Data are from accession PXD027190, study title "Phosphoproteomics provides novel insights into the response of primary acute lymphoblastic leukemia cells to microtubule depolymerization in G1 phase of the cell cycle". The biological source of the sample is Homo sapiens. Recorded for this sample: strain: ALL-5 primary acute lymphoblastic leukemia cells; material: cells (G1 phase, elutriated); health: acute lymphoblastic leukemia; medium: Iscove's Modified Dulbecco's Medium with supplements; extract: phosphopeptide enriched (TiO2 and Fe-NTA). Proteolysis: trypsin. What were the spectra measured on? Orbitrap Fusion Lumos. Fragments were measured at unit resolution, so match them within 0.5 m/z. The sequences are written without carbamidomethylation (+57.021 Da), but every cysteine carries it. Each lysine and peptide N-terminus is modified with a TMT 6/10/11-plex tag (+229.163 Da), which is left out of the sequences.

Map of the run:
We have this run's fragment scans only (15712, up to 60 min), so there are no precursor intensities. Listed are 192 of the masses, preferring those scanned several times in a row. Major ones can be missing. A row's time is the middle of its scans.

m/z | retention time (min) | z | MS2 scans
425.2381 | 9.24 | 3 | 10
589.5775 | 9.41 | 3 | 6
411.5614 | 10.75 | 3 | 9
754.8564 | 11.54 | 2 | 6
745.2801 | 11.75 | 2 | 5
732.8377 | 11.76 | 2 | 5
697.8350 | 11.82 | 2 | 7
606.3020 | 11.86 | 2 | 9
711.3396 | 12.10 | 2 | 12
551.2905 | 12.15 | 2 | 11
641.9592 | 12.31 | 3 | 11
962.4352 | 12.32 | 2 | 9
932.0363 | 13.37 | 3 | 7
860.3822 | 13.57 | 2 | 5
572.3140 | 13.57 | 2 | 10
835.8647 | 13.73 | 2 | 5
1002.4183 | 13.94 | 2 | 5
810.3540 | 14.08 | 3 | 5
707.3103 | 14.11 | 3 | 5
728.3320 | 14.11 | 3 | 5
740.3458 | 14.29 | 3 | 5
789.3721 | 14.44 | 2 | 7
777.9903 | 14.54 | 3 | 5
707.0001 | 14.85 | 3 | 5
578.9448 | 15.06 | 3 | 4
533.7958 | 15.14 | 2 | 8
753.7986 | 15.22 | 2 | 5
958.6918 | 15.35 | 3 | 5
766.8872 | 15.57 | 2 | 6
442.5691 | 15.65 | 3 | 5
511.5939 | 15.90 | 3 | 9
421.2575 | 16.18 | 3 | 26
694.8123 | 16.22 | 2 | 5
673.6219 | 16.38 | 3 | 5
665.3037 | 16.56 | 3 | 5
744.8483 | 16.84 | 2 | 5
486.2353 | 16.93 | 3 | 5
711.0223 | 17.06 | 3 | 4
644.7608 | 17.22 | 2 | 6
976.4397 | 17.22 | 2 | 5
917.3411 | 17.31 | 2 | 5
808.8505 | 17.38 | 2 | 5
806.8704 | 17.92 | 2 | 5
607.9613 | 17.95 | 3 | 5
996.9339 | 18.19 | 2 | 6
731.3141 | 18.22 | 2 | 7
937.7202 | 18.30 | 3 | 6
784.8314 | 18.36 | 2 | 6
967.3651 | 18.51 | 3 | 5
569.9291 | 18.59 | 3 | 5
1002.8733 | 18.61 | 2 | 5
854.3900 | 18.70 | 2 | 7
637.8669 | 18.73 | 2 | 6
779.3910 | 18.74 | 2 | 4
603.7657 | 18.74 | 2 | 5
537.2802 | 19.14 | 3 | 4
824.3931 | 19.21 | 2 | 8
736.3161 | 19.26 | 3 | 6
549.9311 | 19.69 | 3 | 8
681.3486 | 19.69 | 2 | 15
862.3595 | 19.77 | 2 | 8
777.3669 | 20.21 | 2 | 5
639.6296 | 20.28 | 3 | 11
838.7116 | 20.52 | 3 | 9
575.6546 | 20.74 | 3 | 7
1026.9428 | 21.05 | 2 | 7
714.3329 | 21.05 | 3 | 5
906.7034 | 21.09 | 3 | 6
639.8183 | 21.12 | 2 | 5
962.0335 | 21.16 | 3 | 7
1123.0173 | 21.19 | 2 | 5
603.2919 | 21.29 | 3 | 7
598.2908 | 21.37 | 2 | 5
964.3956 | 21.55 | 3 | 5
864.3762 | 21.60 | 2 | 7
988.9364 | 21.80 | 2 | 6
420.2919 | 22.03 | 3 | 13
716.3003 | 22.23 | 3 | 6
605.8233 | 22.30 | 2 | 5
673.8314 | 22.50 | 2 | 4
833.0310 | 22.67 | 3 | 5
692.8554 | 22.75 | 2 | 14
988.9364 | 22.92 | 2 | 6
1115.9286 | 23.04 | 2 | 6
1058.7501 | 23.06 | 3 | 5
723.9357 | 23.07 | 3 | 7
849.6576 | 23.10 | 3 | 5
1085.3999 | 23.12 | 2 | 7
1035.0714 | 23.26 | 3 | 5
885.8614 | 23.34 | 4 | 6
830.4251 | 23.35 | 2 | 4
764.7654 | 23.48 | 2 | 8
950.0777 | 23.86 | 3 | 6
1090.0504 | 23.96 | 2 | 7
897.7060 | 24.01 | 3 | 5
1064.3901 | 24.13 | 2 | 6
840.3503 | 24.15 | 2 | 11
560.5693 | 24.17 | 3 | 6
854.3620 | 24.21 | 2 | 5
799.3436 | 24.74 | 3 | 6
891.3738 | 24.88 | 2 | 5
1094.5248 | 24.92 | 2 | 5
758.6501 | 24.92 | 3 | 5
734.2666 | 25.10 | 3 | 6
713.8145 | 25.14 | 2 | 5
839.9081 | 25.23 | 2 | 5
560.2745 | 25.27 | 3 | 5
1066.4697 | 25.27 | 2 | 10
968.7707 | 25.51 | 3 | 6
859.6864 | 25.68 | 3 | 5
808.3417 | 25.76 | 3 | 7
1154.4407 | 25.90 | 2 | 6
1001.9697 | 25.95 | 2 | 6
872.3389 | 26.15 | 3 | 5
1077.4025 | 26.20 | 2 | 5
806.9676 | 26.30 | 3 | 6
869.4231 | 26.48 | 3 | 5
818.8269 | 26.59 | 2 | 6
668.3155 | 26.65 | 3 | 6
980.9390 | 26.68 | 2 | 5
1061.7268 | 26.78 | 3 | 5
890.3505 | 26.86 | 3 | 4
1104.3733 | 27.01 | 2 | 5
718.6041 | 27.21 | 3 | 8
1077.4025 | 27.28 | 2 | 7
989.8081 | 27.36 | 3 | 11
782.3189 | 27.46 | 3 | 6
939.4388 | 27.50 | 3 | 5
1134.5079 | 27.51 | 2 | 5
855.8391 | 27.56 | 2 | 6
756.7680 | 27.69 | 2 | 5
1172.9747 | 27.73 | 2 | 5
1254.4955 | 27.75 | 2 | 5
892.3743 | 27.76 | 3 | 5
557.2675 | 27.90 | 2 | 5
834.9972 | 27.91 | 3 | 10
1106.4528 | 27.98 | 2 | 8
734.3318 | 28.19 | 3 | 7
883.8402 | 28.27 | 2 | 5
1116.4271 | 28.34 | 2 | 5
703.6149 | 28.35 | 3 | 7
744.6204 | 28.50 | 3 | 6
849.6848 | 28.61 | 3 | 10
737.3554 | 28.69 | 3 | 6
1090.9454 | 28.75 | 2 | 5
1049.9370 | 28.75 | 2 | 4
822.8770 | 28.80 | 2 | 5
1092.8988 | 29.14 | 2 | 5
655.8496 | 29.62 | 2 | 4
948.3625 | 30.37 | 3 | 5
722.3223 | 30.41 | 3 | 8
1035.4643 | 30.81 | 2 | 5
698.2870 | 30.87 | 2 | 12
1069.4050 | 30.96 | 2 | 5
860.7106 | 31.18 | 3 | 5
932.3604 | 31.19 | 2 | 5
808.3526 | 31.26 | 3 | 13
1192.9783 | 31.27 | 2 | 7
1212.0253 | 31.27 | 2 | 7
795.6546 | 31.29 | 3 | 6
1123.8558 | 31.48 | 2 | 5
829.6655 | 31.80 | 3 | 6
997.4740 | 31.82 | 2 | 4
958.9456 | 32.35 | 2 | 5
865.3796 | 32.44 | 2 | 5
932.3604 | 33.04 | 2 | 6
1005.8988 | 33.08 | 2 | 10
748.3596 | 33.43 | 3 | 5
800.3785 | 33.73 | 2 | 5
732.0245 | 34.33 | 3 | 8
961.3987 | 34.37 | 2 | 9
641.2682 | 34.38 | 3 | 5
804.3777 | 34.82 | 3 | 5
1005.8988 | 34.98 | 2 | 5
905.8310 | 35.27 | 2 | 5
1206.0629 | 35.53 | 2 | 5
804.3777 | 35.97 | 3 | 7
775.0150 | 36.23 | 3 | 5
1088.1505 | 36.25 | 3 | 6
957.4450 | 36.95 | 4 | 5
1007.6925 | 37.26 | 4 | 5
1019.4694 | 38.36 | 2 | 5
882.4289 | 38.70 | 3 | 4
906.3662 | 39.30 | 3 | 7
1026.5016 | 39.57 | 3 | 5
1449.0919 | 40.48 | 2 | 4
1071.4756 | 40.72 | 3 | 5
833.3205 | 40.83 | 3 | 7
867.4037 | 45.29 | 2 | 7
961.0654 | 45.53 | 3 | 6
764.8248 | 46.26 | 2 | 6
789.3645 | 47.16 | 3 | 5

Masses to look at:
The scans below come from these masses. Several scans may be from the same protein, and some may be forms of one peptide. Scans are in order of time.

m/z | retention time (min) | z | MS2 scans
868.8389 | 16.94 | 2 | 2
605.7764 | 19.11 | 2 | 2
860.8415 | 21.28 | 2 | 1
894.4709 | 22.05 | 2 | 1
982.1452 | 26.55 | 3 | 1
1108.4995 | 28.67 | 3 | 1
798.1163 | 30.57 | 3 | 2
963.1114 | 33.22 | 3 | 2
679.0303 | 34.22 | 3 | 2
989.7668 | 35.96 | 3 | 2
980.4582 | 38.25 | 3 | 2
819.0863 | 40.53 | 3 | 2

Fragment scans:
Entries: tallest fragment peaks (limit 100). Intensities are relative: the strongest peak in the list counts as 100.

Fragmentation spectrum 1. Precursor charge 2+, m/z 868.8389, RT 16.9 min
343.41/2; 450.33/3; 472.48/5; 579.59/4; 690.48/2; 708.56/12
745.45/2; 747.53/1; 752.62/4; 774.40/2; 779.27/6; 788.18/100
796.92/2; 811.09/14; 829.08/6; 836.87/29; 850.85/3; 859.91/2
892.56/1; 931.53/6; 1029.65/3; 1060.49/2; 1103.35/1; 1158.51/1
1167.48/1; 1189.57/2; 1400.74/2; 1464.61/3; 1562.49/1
Putative peptide: LEM[+15.9949]QS[+79.9663]DEECDR
Estimated probability: 99%
From: Zinc finger protein Helios (IKZF2, Q9UKS7)
Matched peaks:
| m/z | ion |
|---|---|
| 343.41 | b1 |
| 450.33 | y3 |
| 472.48 | b2 |
| 579.59 | y4 |
| 690.48 | y5-H2O |
| 708.56 | y5 |
| 747.53 | b4 |
| 892.56 | y7-H3PO4 |
| 931.53 | b6-H3PO4 |
| 1029.65 | b6 |
| 1060.49 | b7-H3PO4 |
| 1167.48 | y9-H3PO4 |
| 1189.57 | b8-H3PO4 |
| 1464.61 | b10-H3PO4 |

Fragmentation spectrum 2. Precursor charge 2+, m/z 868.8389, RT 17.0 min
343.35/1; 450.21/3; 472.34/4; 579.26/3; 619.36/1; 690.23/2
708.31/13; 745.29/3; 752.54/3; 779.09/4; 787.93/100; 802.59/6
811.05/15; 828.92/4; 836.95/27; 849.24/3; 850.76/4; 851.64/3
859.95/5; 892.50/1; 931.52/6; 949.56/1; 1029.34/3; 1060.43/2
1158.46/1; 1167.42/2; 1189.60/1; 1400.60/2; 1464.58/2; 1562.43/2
The same precursor as scan 1 and at about the same time. Shared peaks include that scan's b1, b2, b6, y3, y4 and y5.
Putative peptide: LEM[+15.9949]QS[+79.9663]DEECDR
Estimated probability: 99%
From: Zinc finger protein Helios (IKZF2, Q9UKS7)
Matched peaks:
| m/z | ion |
|---|---|
| 343.35 | b1 |
| 450.21 | y3 |
| 472.34 | b2 |
| 579.26 | y4 |
| 619.36 | b3 |
| 690.23 | y5-H2O |
| 708.31 | y5 |
| 859.95 | prec-H2O++ |
| 931.52 | b6-H3PO4 |
| 1029.34 | b6 |
| 1060.43 | b7-H3PO4 |
| 1158.46 | b7 |
| 1167.42 | y9-H3PO4 |
| 1189.60 | b8-H3PO4 |
| 1464.58 | b10-H3PO4 |

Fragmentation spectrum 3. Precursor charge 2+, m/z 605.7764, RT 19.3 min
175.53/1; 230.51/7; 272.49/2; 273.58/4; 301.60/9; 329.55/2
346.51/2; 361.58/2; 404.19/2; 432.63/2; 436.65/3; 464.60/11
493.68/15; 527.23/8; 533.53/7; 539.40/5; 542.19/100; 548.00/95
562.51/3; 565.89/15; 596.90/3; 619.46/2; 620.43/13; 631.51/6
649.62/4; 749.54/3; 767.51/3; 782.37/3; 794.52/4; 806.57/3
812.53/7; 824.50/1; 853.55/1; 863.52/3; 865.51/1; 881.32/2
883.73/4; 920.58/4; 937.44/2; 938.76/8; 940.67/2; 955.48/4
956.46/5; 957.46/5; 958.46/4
Putative peptide: AYS[+79.9663]SFGGGR
Estimated probability: 70%
Alternative assignments: AYSS[+79.9663]FGGGR [25%]
From: Eukaryotic translation initiation factor 4H (EIF4H, Q15056)
Matched peaks (top candidate):
| m/z | ion |
|---|---|
| 273.58 | a1 |
| 301.60 | b1 |
| 346.51 | y4 |
| 436.65 | a2 |
| 464.60 | b2 |
| 493.68 | y5 |
| 533.53 | b3-H3PO4 |
| 562.51 | y6-H2O |
| 620.43 | b4-H3PO4 |
| 631.51 | b3 |
| 649.62 | y7-H3PO4 |
| 767.51 | b5-H3PO4 |
| 812.53 | y8-H3PO4 |
| 938.76 | b8-H3PO4 |

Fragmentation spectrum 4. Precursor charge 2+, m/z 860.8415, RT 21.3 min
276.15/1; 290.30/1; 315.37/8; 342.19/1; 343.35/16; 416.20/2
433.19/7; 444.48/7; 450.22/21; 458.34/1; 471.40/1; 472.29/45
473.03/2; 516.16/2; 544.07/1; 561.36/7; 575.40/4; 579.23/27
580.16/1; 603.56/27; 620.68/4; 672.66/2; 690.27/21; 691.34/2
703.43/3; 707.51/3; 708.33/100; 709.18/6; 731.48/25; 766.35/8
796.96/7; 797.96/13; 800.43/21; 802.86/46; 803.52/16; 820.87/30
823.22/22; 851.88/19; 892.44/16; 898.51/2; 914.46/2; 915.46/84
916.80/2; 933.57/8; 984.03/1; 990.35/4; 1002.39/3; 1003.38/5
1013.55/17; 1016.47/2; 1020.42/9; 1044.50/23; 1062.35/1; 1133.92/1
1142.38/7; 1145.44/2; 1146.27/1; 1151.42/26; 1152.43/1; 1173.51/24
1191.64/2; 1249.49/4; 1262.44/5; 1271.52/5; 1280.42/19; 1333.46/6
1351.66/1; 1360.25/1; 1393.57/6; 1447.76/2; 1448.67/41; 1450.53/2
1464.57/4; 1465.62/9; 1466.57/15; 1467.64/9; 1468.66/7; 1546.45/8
Against scan 1, this peptide measures about 15.99 Da lighter. Recurring here: scan 1's b1, b2, y3, y4 and y5. Shifted by that mass: that scan's b4 to 731.48, b6 to 1013.55.
Putative peptide: LEMQS[+79.9663]DEECDR
Estimated probability: 99%
From: Zinc finger protein Helios (IKZF2, Q9UKS7)
Matched peaks:
| m/z | ion |
|---|---|
| 290.30 | y2 |
| 315.37 | a1 |
| 343.35 | b1 |
| 433.19 | y3-NH3 |
| 444.48 | a2 |
| 450.22 | y3 |
| 472.29 | b2 |
| 561.36 | y4-H2O |
| 575.40 | a3 |
| 579.23 | y4 |
| 580.16 | y4 isotope |
| 603.56 | b3 |
| 703.43 | a4 |
| 708.33 | y5 |
| 709.18 | y5 isotope |
| 731.48 | b4 |
| 800.43 | b5-H3PO4 |
| 823.22 | y6 |
| 851.88 | prec-H2O++ |
| 892.44 | y7-H3PO4 |
| 898.51 | b5 |
| 915.46 | b6-H3PO4 |
| 990.35 | y7 |
| 1013.55 | b6 |
| 1020.42 | y8-H3PO4 |
| 1044.50 | b7-H3PO4 |
| 1142.38 | b7 |
| 1151.42 | y9-H3PO4 |
| 1152.43 | y9-H3PO4 isotope |
| 1173.51 | b8-H3PO4 |
| 1249.49 | y9 |
| 1271.52 | b8 |
| 1280.42 | y10-H3PO4 |
| 1333.46 | b9-H3PO4 |
| 1448.67 | b10-H3PO4 |
| 1546.45 | b10 |

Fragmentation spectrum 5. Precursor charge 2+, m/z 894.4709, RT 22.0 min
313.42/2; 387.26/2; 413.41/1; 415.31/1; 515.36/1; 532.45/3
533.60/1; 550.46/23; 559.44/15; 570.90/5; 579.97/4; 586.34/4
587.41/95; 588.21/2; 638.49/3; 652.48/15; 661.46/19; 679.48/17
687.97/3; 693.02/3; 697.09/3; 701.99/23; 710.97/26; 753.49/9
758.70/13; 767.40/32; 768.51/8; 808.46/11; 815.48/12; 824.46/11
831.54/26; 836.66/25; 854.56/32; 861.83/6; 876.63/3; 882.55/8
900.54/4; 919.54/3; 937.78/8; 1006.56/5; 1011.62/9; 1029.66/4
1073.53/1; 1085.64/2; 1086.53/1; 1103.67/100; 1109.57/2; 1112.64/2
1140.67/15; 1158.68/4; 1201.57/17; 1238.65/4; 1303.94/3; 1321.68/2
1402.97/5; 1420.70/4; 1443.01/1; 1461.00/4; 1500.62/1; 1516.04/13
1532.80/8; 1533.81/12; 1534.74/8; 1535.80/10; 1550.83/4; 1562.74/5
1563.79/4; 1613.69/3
Putative peptide: KPS[+79.9663]EEEYVIR
Estimated probability: 99%
From: Rho guanine nucleotide exchange factor 6 (ARHGEF6, Q15052)
Matched peaks:
| m/z | ion |
|---|---|
| 387.26 | y3 |
| 532.45 | y4-H2O |
| 533.60 | y4-H2O isotope |
| 550.46 | y4 |
| 559.44 | a1 |
| 570.90 | b6-H3PO4++ |
| 587.41 | b1 |
| 652.48 | b7-H3PO4++ |
| 661.46 | y5-H2O |
| 679.48 | y5 |
| 753.49 | b3-H3PO4 |
| 758.70 | b9-H3PO4++ |
| 808.46 | y6 |
| 882.55 | b4-H3PO4 |
| 919.54 | y7-H2O |
| 937.78 | y7 |
| 1006.56 | y8-H3PO4 |
| 1011.62 | b5-H3PO4 |
| 1103.67 | y9-H3PO4 |
| 1109.57 | b5 |
| 1140.67 | b6-H3PO4 |
| 1201.57 | y9 |
| 1238.65 | b6 |
| 1303.94 | b7-H3PO4 |
| 1402.97 | b8-H3PO4 |
| 1516.04 | b9-H3PO4 |
| 1613.69 | b9 |

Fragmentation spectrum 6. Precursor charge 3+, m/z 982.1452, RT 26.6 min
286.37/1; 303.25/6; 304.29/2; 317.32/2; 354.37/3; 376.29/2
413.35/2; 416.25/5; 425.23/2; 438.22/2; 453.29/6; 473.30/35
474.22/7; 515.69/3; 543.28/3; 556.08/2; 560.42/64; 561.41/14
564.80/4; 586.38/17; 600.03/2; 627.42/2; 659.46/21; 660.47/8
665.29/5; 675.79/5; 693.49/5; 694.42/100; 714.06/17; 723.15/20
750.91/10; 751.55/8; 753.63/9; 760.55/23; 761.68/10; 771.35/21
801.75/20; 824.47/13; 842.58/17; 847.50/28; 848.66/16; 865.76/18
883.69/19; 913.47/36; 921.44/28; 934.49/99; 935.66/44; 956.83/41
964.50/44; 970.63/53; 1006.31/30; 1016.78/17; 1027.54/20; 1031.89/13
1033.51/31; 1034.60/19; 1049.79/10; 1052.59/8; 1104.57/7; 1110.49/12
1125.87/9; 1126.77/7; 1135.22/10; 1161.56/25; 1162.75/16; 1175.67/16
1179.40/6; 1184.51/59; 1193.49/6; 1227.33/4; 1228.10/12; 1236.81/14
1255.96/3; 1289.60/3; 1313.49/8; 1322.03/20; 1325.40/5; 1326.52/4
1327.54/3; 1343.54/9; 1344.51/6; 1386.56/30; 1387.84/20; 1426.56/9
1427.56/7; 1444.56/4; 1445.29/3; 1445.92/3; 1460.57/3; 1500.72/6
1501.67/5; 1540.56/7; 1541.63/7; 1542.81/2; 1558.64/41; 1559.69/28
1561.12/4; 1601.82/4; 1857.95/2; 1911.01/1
Putative peptide: SSS[+79.9663]LSAANTSQTNPQGAVSSTVSGLQR
Estimated probability: 40%
Alternative assignments: SS[+79.9663]SLSAANTSQTNPQGAVSSTVSGLQR [35%]; SSSLS[+79.9663]AANTSQTNPQGAVSSTVSGLQR [15%]; S[+79.9663]SSLSAANTSQTNPQGAVSSTVSGLQR [5%]
From: Rho guanine nucleotide exchange factor 6 (ARHGEF6, Q15052)
Matched peaks (top candidate):
| m/z | ion |
|---|---|
| 303.25 | y2 |
| 317.32 | b1 |
| 376.29 | a2 |
| 416.25 | y3 |
| 473.30 | y4 |
| 474.22 | y4 isotope |
| 560.42 | y5 |
| 561.41 | y5 isotope |
| 586.38 | b4-H3PO4 |
| 659.46 | y6 |
| 660.47 | y6 isotope |
| 723.15 | b12++ |
| 750.91 | y15++ |
| 760.55 | y7 |
| 761.68 | y7 isotope |
| 771.35 | b5 |
| 801.75 | y16++ |
| 824.47 | b6-H2O |
| 842.58 | b6 |
| 847.50 | y8 |
| 848.66 | y8 isotope |
| 865.76 | y17++ |
| 883.69 | b15-H2O++ |
| 913.47 | b7 |
| 934.49 | y9 |
| 935.66 | y9 isotope |
| 956.83 | b17++ |
| 1006.31 | b18++ |
| 1016.78 | y20++ |
| 1027.54 | b8 |
| 1033.51 | y10 |
| 1034.60 | y10 isotope |
| 1049.79 | b19++ |
| 1104.57 | y11 |
| 1110.49 | b9-H2O |
| 1161.56 | y12 |
| 1162.75 | y12 isotope |
| 1236.81 | b23++ |
| 1289.60 | y13 |
| 1322.03 | b25++ |
| 1343.54 | b11 |
| 1344.51 | b11 isotope |
| 1386.56 | y14 |
| 1426.56 | b12-H2O |
| 1444.56 | b12 |
| 1500.72 | y15 |
| 1501.67 | y15 isotope |
| 1558.64 | b13 |
| 1559.69 | b13 isotope |
| 1601.82 | y16 |

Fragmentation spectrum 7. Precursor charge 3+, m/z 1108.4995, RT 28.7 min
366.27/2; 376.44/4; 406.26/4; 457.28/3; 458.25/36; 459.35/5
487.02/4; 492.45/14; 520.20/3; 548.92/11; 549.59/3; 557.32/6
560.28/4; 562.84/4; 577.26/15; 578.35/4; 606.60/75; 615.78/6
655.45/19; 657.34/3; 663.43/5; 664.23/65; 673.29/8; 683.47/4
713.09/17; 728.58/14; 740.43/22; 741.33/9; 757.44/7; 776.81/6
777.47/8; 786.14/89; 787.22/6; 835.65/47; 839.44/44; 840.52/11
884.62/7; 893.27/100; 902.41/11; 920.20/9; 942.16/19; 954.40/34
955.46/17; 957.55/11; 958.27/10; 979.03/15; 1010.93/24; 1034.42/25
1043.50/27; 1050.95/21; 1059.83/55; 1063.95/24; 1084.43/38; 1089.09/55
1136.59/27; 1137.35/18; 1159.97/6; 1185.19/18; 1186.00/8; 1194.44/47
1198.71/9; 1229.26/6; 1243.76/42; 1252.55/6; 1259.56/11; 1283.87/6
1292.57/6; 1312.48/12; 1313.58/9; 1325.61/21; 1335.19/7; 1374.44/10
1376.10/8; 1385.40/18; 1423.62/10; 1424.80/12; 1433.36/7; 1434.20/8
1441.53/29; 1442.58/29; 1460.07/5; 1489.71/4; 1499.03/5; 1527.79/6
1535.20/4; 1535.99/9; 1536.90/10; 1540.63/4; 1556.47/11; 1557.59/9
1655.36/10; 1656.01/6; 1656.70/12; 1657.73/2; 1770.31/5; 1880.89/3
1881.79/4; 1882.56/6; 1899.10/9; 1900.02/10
Putative peptide: LDVKS[+79.9663]IDDEDVDENEDDVYGNSSGR
Estimated probability: 99%
From: Sorting nexin-29 (SNX29, Q8TEQ0) (or a close relative)
Matched peaks:
| m/z | ion |
|---|---|
| 406.26 | y4 |
| 458.25 | b2 |
| 459.35 | b2 isotope |
| 492.45 | b5-H3PO4++ |
| 520.20 | y5 |
| 548.92 | b6-H3PO4++ |
| 557.32 | b3 |
| 560.28 | y6-NH3 |
| 577.26 | y6 |
| 578.35 | y6 isotope |
| 606.60 | b7-H3PO4++ |
| 655.45 | b7++ |
| 664.23 | b8-H3PO4++ |
| 713.09 | b8++ |
| 728.58 | b9-H3PO4++ |
| 740.43 | y7 |
| 741.33 | y7 isotope |
| 777.47 | b9++ |
| 786.14 | b10-H3PO4++ |
| 835.65 | b11-H3PO4++ |
| 839.44 | y8 |
| 840.52 | y8 isotope |
| 884.62 | b11++ |
| 893.27 | b12-H3PO4++ |
| 942.16 | b12++ |
| 954.40 | y9 |
| 955.46 | y9 isotope |
| 957.55 | b13-H3PO4++ |
| 1063.95 | b14++ |
| 1136.59 | b16-H3PO4++ |
| 1194.44 | b17-H3PO4++ |
| 1243.76 | b18-H3PO4++ |
| 1292.57 | b18++ |
| 1312.48 | y12 |
| 1313.58 | y12 isotope |
| 1325.61 | b19-H3PO4++ |
| 1335.19 | y22-H3PO4++ |
| 1374.44 | b19++ |
| 1424.80 | b8 or y23-H2O++ |
| 1441.53 | y13 |
| 1442.58 | y24-H3PO4++ |
| 1556.47 | y14 |
| 1557.59 | y14 isotope |
| 1881.79 | y17-H2O |

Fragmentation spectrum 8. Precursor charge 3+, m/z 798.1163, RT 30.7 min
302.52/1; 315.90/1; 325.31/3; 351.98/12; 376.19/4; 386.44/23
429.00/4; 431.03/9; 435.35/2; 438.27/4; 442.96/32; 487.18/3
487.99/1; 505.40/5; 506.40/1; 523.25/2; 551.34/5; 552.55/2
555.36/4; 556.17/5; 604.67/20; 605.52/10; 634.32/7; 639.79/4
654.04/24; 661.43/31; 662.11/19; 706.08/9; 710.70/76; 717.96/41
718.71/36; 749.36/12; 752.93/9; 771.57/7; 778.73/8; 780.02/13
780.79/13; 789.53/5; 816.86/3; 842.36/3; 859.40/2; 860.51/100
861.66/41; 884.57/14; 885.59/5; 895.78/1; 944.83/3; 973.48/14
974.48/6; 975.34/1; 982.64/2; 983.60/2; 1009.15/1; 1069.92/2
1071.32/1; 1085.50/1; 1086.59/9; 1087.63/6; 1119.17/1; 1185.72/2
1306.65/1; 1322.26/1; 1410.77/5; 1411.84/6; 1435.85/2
Putative peptide: KDS[+79.9663]IPQVLLPEEEK
Estimated probability: 99%
From: Rho guanine nucleotide exchange factor 6 (ARHGEF6, Q15052)
Matched peaks:
| m/z | ion |
|---|---|
| 351.98 | b2++ |
| 376.19 | y1 |
| 386.44 | b3-H3PO4++ |
| 431.03 | y5++ |
| 435.35 | b3++ |
| 442.96 | b4-H3PO4++ |
| 505.40 | y2 |
| 506.40 | y2 isotope |
| 555.36 | b6-H3PO4++ |
| 604.67 | b6++ or b7-H3PO4++ |
| 634.32 | y3 |
| 654.04 | b7++ |
| 661.43 | b8-H3PO4++ |
| 706.08 | y10++ |
| 710.70 | b8++ |
| 717.96 | b9-H3PO4++ |
| 771.57 | b3-H3PO4 |
| 842.36 | y5-H2O |
| 860.51 | y5 |
| 861.66 | y5 isotope |
| 884.57 | b4-H3PO4 |
| 885.59 | b4-H3PO4 isotope |
| 944.83 | b12++ |
| 973.48 | y6 |
| 974.48 | y6 isotope |
| 982.64 | b4 |
| 983.60 | b4 isotope |
| 1086.59 | y7 |
| 1087.63 | y7 isotope |
| 1185.72 | y8 |
| 1306.65 | b7 |
| 1410.77 | y10 |
| 1411.84 | y10 isotope |

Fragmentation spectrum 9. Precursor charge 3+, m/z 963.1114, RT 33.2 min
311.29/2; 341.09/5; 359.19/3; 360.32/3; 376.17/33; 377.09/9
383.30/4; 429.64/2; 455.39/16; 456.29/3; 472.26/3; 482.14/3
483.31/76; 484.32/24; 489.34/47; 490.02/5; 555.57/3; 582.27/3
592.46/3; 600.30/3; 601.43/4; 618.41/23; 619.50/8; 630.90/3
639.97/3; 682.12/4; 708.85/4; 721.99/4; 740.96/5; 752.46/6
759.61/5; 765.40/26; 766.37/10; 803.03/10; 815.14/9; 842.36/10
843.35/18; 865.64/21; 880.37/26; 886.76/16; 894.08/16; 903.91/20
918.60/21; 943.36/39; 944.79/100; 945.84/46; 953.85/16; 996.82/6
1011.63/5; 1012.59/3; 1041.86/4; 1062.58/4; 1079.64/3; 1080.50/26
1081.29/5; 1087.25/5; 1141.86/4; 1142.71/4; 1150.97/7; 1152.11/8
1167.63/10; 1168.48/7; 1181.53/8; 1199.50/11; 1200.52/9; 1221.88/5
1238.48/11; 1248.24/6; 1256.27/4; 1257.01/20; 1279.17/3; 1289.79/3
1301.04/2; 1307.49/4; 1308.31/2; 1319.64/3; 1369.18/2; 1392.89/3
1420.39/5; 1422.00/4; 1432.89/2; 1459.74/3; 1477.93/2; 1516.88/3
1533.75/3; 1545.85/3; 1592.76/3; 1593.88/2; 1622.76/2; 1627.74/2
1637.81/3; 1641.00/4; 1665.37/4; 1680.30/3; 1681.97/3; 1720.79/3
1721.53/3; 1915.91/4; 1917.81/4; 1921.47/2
Putative peptide: GPVPGDLS[+79.9663]QTSEDQSLSDFEISNR
Estimated probability: 75%
Alternative assignments: GPVPGDLSQTS[+79.9663]EDQSLSDFEISNR [15%]; GPVPGDLSQT[+79.9663]SEDQSLSDFEISNR [5%]
From: Sorting nexin-29 (SNX29, Q8TEQ0)
Matched peaks (top candidate):
| m/z | ion |
|---|---|
| 359.19 | y3-NH3 |
| 376.17 | y3 |
| 377.09 | y3 isotope |
| 383.30 | y6++ |
| 455.39 | a3 |
| 472.26 | y4-NH3 |
| 483.31 | b3 |
| 484.32 | b3 isotope |
| 489.34 | y4 |
| 600.30 | y5-H2O |
| 618.41 | y5 |
| 619.50 | y5 isotope |
| 752.46 | b6 |
| 765.40 | y6 |
| 766.37 | y6 isotope |
| 865.64 | b7 |
| 880.37 | y7 |
| 1080.50 | y9 |
| 1150.97 | b20-H3PO4++ |
| 1167.63 | y10 |
| 1168.48 | y10 isotope |
| 1257.01 | b21++ |
| 1301.04 | y23++ |
| 1592.76 | b13 |
| 1593.88 | b13 isotope |
| 1622.76 | b14-H3PO4 |
| 1720.79 | b14 |

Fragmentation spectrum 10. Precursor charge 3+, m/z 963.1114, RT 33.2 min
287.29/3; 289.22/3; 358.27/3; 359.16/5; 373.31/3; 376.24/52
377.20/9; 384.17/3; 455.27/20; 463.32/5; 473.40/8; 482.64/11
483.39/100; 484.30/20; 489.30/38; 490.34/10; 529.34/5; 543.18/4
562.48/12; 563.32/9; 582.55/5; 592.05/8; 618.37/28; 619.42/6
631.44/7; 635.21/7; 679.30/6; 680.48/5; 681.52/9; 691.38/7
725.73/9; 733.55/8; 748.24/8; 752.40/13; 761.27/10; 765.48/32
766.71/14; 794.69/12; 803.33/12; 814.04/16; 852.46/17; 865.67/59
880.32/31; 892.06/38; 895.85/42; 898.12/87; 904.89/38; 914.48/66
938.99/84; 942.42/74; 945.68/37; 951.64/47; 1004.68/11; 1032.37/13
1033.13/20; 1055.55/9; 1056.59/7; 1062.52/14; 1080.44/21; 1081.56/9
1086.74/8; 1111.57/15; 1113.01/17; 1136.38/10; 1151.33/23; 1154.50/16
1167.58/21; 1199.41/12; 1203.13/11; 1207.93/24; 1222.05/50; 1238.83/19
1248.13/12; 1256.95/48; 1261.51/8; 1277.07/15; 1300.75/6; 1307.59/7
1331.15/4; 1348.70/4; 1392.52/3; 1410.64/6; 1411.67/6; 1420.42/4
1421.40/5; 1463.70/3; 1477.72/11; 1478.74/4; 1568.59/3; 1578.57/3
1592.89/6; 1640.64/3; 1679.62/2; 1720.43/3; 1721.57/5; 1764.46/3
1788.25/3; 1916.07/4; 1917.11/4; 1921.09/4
Putative peptide: GPVPGDLS[+79.9663]QTSEDQSLSDFEISNR
Estimated probability: 95%
From: Sorting nexin-29 (SNX29, Q8TEQ0)
Matched peaks:
| m/z | ion |
|---|---|
| 287.29 | b1 |
| 289.22 | y2 |
| 358.27 | y3-H2O |
| 359.16 | y3-NH3 |
| 376.24 | y3 |
| 377.20 | y3 isotope |
| 384.17 | b2 |
| 455.27 | a3 |
| 483.39 | b3 |
| 484.30 | b3 isotope |
| 489.30 | y4 |
| 490.34 | y4 isotope |
| 562.48 | b4-H2O |
| 618.37 | y5 |
| 748.24 | b13-H3PO4++ |
| 752.40 | b6 |
| 765.48 | y6 |
| 814.04 | y14++ |
| 865.67 | b7 |
| 880.32 | y7 |
| 904.89 | b15++ |
| 1004.68 | b17++ |
| 1080.44 | y9 |
| 1081.56 | y9 isotope |
| 1086.74 | b19-H3PO4++ |
| 1151.33 | b20-H3PO4++ |
| 1154.50 | y20++ |
| 1167.58 | y10 |
| 1203.13 | y21++ |
| 1207.93 | b21-H3PO4++ |
| 1256.95 | b21++ |
| 1261.51 | b10 |
| 1348.70 | b11 |
| 1410.64 | y12 |
| 1411.67 | y12 isotope |
| 1477.72 | b12 |
| 1478.74 | b12 isotope |
| 1592.89 | b13 |

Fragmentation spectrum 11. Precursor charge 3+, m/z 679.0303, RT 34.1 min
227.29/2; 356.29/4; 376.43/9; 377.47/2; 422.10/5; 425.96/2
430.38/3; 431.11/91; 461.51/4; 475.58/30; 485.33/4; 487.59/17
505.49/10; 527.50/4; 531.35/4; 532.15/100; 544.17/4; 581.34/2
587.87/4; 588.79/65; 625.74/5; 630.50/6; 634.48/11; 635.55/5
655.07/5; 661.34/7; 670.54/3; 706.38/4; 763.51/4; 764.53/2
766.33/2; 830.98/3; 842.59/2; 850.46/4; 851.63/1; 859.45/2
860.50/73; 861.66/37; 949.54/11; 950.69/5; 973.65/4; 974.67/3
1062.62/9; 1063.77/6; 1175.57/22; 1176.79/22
Compared with scan 8, the neutral mass is about 357.26 Da lighter. Recurring here: that scan's y1, y2, y3, y5, y5++ and y6. Moved by the same mass, divided by the ion's charge: scan 8's b7 to 949.54 (b6 here), b7++ to 475.58 (b6++ here), b8++ to 532.15 (b7++ here).
Putative peptide: DS[+79.9663]IPQVLLPEEEK
Estimated probability: 99%
From: Rho guanine nucleotide exchange factor 6 (ARHGEF6, Q15052)
Matched peaks:
| m/z | ion |
|---|---|
| 376.43 | y1 |
| 377.47 | y1 isotope |
| 431.11 | y5++ |
| 475.58 | b6++ |
| 487.59 | y6++ |
| 505.49 | y2 |
| 527.50 | b3-H3PO4 |
| 532.15 | b7++ |
| 544.17 | y7++ |
| 587.87 | b9-H3PO4++ |
| 588.79 | b8++ |
| 634.48 | y3 |
| 635.55 | y3 isotope |
| 763.51 | y4 |
| 764.53 | y4 isotope |
| 842.59 | y5-H2O |
| 850.46 | b5 |
| 851.63 | b6-H3PO4 |
| 860.50 | y5 |
| 861.66 | y5 isotope |
| 949.54 | b6 |
| 950.69 | b6 isotope |
| 973.65 | y6 |
| 974.67 | y6 isotope |
| 1062.62 | b7 |
| 1063.77 | b7 isotope |
| 1175.57 | b8 |

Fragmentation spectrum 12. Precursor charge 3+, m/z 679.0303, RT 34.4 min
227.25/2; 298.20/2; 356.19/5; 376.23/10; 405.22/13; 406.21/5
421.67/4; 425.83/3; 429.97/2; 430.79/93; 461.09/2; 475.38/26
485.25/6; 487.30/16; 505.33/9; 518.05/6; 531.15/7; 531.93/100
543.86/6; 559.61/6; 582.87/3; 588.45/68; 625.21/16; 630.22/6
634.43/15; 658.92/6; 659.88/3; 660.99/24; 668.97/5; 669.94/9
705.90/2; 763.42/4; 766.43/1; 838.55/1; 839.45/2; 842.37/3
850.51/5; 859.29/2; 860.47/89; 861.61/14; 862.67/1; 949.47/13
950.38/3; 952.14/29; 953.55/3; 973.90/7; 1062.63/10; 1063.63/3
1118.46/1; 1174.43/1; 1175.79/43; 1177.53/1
Same precursor as scan 11 and at about the same time. Shared peaks include that scan's b8++, y1, y2, y3, y4, y5, y5++ and y7++.
Putative peptide: DS[+79.9663]IPQVLLPEEEK
Estimated probability: 99%
From: Rho guanine nucleotide exchange factor 6 (ARHGEF6, Q15052)
Matched peaks:
| m/z | ion |
|---|---|
| 376.23 | y1 |
| 430.79 | y5++ |
| 475.38 | b6++ |
| 487.30 | y6++ or y2-H2O |
| 505.33 | y2 |
| 531.93 | b7++ |
| 543.86 | y7++ |
| 588.45 | b8++ |
| 625.21 | b3 |
| 634.43 | y3 |
| 763.42 | y4 |
| 842.37 | y5-H2O |
| 850.51 | b5 |
| 860.47 | y5 |
| 861.61 | y5 isotope |
| 949.47 | b6 |
| 950.38 | b6 isotope |
| 1062.63 | b7 |
| 1063.63 | b7 isotope |
| 1175.79 | b8 |

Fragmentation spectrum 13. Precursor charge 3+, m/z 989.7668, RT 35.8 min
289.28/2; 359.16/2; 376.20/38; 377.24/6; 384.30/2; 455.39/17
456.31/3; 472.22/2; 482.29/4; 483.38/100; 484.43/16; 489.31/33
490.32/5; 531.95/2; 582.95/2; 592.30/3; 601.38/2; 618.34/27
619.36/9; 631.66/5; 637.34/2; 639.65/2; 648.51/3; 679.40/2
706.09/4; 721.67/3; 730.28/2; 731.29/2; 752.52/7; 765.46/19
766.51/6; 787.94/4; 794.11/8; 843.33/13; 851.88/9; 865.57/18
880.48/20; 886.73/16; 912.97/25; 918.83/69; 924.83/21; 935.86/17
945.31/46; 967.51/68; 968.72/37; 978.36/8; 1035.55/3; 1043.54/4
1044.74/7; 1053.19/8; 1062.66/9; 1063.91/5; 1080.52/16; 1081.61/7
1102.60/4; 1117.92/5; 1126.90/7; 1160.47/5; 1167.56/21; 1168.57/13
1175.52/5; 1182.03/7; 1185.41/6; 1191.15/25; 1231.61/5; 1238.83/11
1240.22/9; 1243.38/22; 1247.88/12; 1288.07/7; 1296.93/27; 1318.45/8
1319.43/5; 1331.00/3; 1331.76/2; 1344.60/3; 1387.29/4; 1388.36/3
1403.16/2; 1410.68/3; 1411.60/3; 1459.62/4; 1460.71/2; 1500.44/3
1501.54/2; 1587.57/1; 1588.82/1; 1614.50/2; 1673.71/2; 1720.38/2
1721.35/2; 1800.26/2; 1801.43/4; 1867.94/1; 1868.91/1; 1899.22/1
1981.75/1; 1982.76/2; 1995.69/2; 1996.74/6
Compared with scan 10, this peptide measures about 79.97 Da heavier. The peaks in common include that scan's y2, y3, y4, y5, y6, y7, y9 and y10. Shifted by that mass, divided by the ion's charge: scan 10's b21++ to 1296.93, y21++ to 1243.38.
Putative peptide: GPVPGDLS[+79.9663]QTS[+79.9663]EDQSLSDFEISNR
Estimated probability: 80%
Alternative assignments: GPVPGDLS[+79.9663]QT[+79.9663]SEDQSLSDFEISNR [15%]
From: Sorting nexin-29 (SNX29, Q8TEQ0)
Matched peaks (top candidate):
| m/z | ion |
|---|---|
| 289.28 | y2 |
| 359.16 | y3-NH3 |
| 376.20 | y3 |
| 377.24 | y3 isotope |
| 384.30 | b2 |
| 455.39 | a3 |
| 472.22 | y4-NH3 |
| 483.38 | b3 |
| 484.43 | b3 isotope |
| 489.31 | y4 |
| 490.32 | y4 isotope |
| 618.34 | y5 |
| 619.36 | y5 isotope |
| 637.34 | b5 |
| 648.51 | y11++ |
| 706.09 | y12++ |
| 752.52 | b6 |
| 765.46 | y6 |
| 766.51 | y6 isotope |
| 787.94 | b13-H3PO4++ |
| 851.88 | b14-H3PO4++ |
| 865.57 | b7 |
| 880.48 | y7 |
| 935.86 | b15-H2O++ or b15-NH3++ |
| 967.51 | y8 |
| 1035.55 | b17-H2O++ |
| 1053.19 | b18-H3PO4++ |
| 1062.66 | b9-H3PO4 |
| 1080.52 | y9 |
| 1081.61 | y9 isotope |
| 1160.47 | b9 |
| 1167.56 | y10 |
| 1168.57 | y10 isotope |
| 1175.52 | b19++ |
| 1191.15 | b20-H3PO4++ |
| 1240.22 | b20++ |
| 1243.38 | y21++ |
| 1247.88 | b21-H3PO4++ |
| 1296.93 | b21++ |
| 1459.62 | b12-H3PO4 |
| 1460.71 | b12-H3PO4 isotope |

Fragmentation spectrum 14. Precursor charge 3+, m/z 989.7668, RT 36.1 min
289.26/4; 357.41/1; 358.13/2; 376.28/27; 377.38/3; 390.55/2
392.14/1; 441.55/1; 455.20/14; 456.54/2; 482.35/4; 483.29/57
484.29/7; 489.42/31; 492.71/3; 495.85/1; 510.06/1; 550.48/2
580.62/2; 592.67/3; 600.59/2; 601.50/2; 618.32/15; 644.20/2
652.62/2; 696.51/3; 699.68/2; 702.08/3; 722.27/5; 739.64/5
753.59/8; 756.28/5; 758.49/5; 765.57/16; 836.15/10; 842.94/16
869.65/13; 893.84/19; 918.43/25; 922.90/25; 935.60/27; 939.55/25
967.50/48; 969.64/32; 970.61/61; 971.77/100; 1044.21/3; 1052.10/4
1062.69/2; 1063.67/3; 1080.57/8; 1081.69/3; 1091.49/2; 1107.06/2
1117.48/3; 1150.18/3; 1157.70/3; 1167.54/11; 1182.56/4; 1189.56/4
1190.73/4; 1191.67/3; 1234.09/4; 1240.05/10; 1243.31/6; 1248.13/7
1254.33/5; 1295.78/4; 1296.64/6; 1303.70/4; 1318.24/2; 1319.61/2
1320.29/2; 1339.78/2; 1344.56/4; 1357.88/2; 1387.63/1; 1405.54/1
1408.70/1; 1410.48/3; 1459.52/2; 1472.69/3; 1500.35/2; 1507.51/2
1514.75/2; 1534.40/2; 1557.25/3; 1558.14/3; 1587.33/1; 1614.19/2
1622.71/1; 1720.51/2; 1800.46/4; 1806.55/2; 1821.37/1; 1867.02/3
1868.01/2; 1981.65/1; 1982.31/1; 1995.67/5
Compared with scan 10, the neutral mass is about 79.97 Da heavier. Shared peaks include scan 10's b3, y2, y3, y4, y5, y6, y9 and y10. Shifted by that mass, divided by the ion's charge: that scan's b21++ to 1296.64.
Putative peptide: GPVPGDLS[+79.9663]QTS[+79.9663]EDQSLSDFEISNR
Estimated probability: 50%
Alternative assignments: GPVPGDLS[+79.9663]QT[+79.9663]SEDQSLSDFEISNR [25%]; GPVPGDLSQT[+79.9663]S[+79.9663]EDQSLSDFEISNR [10%]
From: Sorting nexin-29 (SNX29, Q8TEQ0)
Matched peaks (top candidate):
| m/z | ion |
|---|---|
| 289.26 | y2 |
| 376.28 | y3 |
| 377.38 | y3 isotope |
| 455.20 | a3 |
| 483.29 | b3 |
| 489.42 | y4 |
| 618.32 | y5 |
| 765.57 | y6 |
| 935.60 | b15-H2O++ |
| 967.50 | y8 |
| 1052.10 | y17++ |
| 1080.57 | y9 |
| 1081.69 | y9 isotope |
| 1167.54 | y10 |
| 1234.09 | y21-H2O++ |
| 1240.05 | b20++ |
| 1295.78 | y11 |
| 1296.64 | b21++ |

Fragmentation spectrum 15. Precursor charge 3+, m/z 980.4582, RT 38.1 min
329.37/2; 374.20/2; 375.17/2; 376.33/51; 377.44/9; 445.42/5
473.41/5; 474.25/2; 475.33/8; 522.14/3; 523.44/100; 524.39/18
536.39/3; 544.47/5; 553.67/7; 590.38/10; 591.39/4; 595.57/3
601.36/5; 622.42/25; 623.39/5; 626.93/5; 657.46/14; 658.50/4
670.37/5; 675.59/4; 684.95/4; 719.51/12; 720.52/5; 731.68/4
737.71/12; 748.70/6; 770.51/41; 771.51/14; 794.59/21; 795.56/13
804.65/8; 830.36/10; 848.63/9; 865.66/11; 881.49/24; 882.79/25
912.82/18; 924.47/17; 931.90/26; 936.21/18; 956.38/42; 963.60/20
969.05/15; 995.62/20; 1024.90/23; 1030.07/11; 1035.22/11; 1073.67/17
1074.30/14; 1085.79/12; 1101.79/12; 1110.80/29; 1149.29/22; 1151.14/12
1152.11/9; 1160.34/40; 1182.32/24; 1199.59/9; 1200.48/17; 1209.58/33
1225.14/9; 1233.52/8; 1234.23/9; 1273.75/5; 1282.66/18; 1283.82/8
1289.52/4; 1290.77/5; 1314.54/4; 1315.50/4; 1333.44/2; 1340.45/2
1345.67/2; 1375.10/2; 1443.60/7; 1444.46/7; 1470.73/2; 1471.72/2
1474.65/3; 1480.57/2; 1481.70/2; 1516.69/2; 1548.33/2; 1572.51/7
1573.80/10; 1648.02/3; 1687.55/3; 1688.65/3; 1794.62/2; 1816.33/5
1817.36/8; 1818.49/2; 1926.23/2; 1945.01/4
Putative peptide: VTNIIS[+79.9663]FDDEEDEQNSGDVFK
Estimated probability: 99%
From: Sorting nexin-29 (SNX29, Q8TEQ0)
Matched peaks:
| m/z | ion |
|---|---|
| 329.37 | b1 |
| 376.33 | y1 |
| 377.44 | y1 isotope |
| 523.44 | y2 |
| 524.39 | y2 isotope |
| 544.47 | b3 |
| 622.42 | y3 |
| 623.39 | y3 isotope |
| 626.93 | y9++ |
| 657.46 | b4 |
| 658.50 | b4 isotope |
| 719.51 | y4-H2O |
| 770.51 | b5 |
| 771.51 | b5 isotope |
| 794.59 | y5 |
| 804.65 | y12-H2O++ |
| 881.49 | y6 |
| 995.62 | y7 |
| 1024.90 | b16-H3PO4++ |
| 1030.07 | b15++ |
| 1073.67 | b16++ |
| 1085.79 | y16++ |
| 1101.79 | b8-H3PO4 or b17++ |
| 1110.80 | b18-H3PO4++ |
| 1160.34 | b19-H3PO4++ |
| 1199.59 | b8 |
| 1233.52 | b20-H3PO4++ |
| 1273.75 | b20-H2O++ |
| 1282.66 | b20++ |
| 1314.54 | b9 |
| 1345.67 | b10-H3PO4 |
| 1443.60 | b10 |
| 1444.46 | b10 isotope |
| 1945.01 | b14 |

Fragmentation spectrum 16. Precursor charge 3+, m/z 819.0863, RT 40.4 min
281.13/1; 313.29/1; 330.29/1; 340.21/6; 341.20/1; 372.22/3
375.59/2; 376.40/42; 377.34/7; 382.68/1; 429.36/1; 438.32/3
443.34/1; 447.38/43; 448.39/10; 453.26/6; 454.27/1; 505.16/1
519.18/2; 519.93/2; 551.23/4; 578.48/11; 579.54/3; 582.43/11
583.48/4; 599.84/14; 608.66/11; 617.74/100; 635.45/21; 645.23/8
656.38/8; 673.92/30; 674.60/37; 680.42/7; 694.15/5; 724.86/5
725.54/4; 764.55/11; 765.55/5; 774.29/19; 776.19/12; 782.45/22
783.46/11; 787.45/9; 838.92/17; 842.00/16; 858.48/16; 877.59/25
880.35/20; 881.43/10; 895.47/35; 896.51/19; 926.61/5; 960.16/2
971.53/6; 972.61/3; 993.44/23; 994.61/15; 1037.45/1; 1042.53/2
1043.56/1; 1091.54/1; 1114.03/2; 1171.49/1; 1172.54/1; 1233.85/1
Putative peptide: unknown

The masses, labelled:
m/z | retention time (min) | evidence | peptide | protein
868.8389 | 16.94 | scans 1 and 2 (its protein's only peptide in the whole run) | LEM[+15.9949]QS[+79.9663]DEECDR | IKZF2 (rests on one peptide)
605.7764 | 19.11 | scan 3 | AYS[+79.9663]SFGGGR (site uncertain) | EIF4H
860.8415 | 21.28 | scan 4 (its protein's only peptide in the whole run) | LEMQS[+79.9663]DEECDR | IKZF2 (rests on one peptide)
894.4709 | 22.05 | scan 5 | KPS[+79.9663]EEEYVIR | ARHGEF6
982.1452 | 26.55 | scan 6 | SSS[+79.9663]LSAANTSQTNPQGAVSSTVSGLQR (site uncertain) | ARHGEF6
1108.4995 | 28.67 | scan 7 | LDVKS[+79.9663]IDDEDVDENEDDVYGNSSGR | SNX29 (or a close relative)
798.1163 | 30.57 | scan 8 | KDS[+79.9663]IPQVLLPEEEK | ARHGEF6
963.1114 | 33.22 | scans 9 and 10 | GPVPGDLS[+79.9663]QTSEDQSLSDFEISNR | SNX29
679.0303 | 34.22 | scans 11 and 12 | DS[+79.9663]IPQVLLPEEEK | ARHGEF6
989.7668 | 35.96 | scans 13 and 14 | GPVPGDLS[+79.9663]QTS[+79.9663]EDQSLSDFEISNR (site uncertain) | SNX29
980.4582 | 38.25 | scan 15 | VTNIIS[+79.9663]FDDEEDEQNSGDVFK | SNX29
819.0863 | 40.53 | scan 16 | unassigned | -

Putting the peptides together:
- Scans 5, 6, 8, 11 and 12: 4 peptides of Rho guanine nucleotide exchange factor 6 (ARHGEF6, Q15052). These scans cover residues 122-148, 638-647 and 682-695 of its 776 residues.
- Scans 7, 9, 10, 13, 14 and 15: 3 peptides of Sorting nexin-29 (SNX29, Q8TEQ0). These scans cover residues 263-283, 340-364 and 632-655 of its 813 residues. 1 of the peptides could also come from a close relative.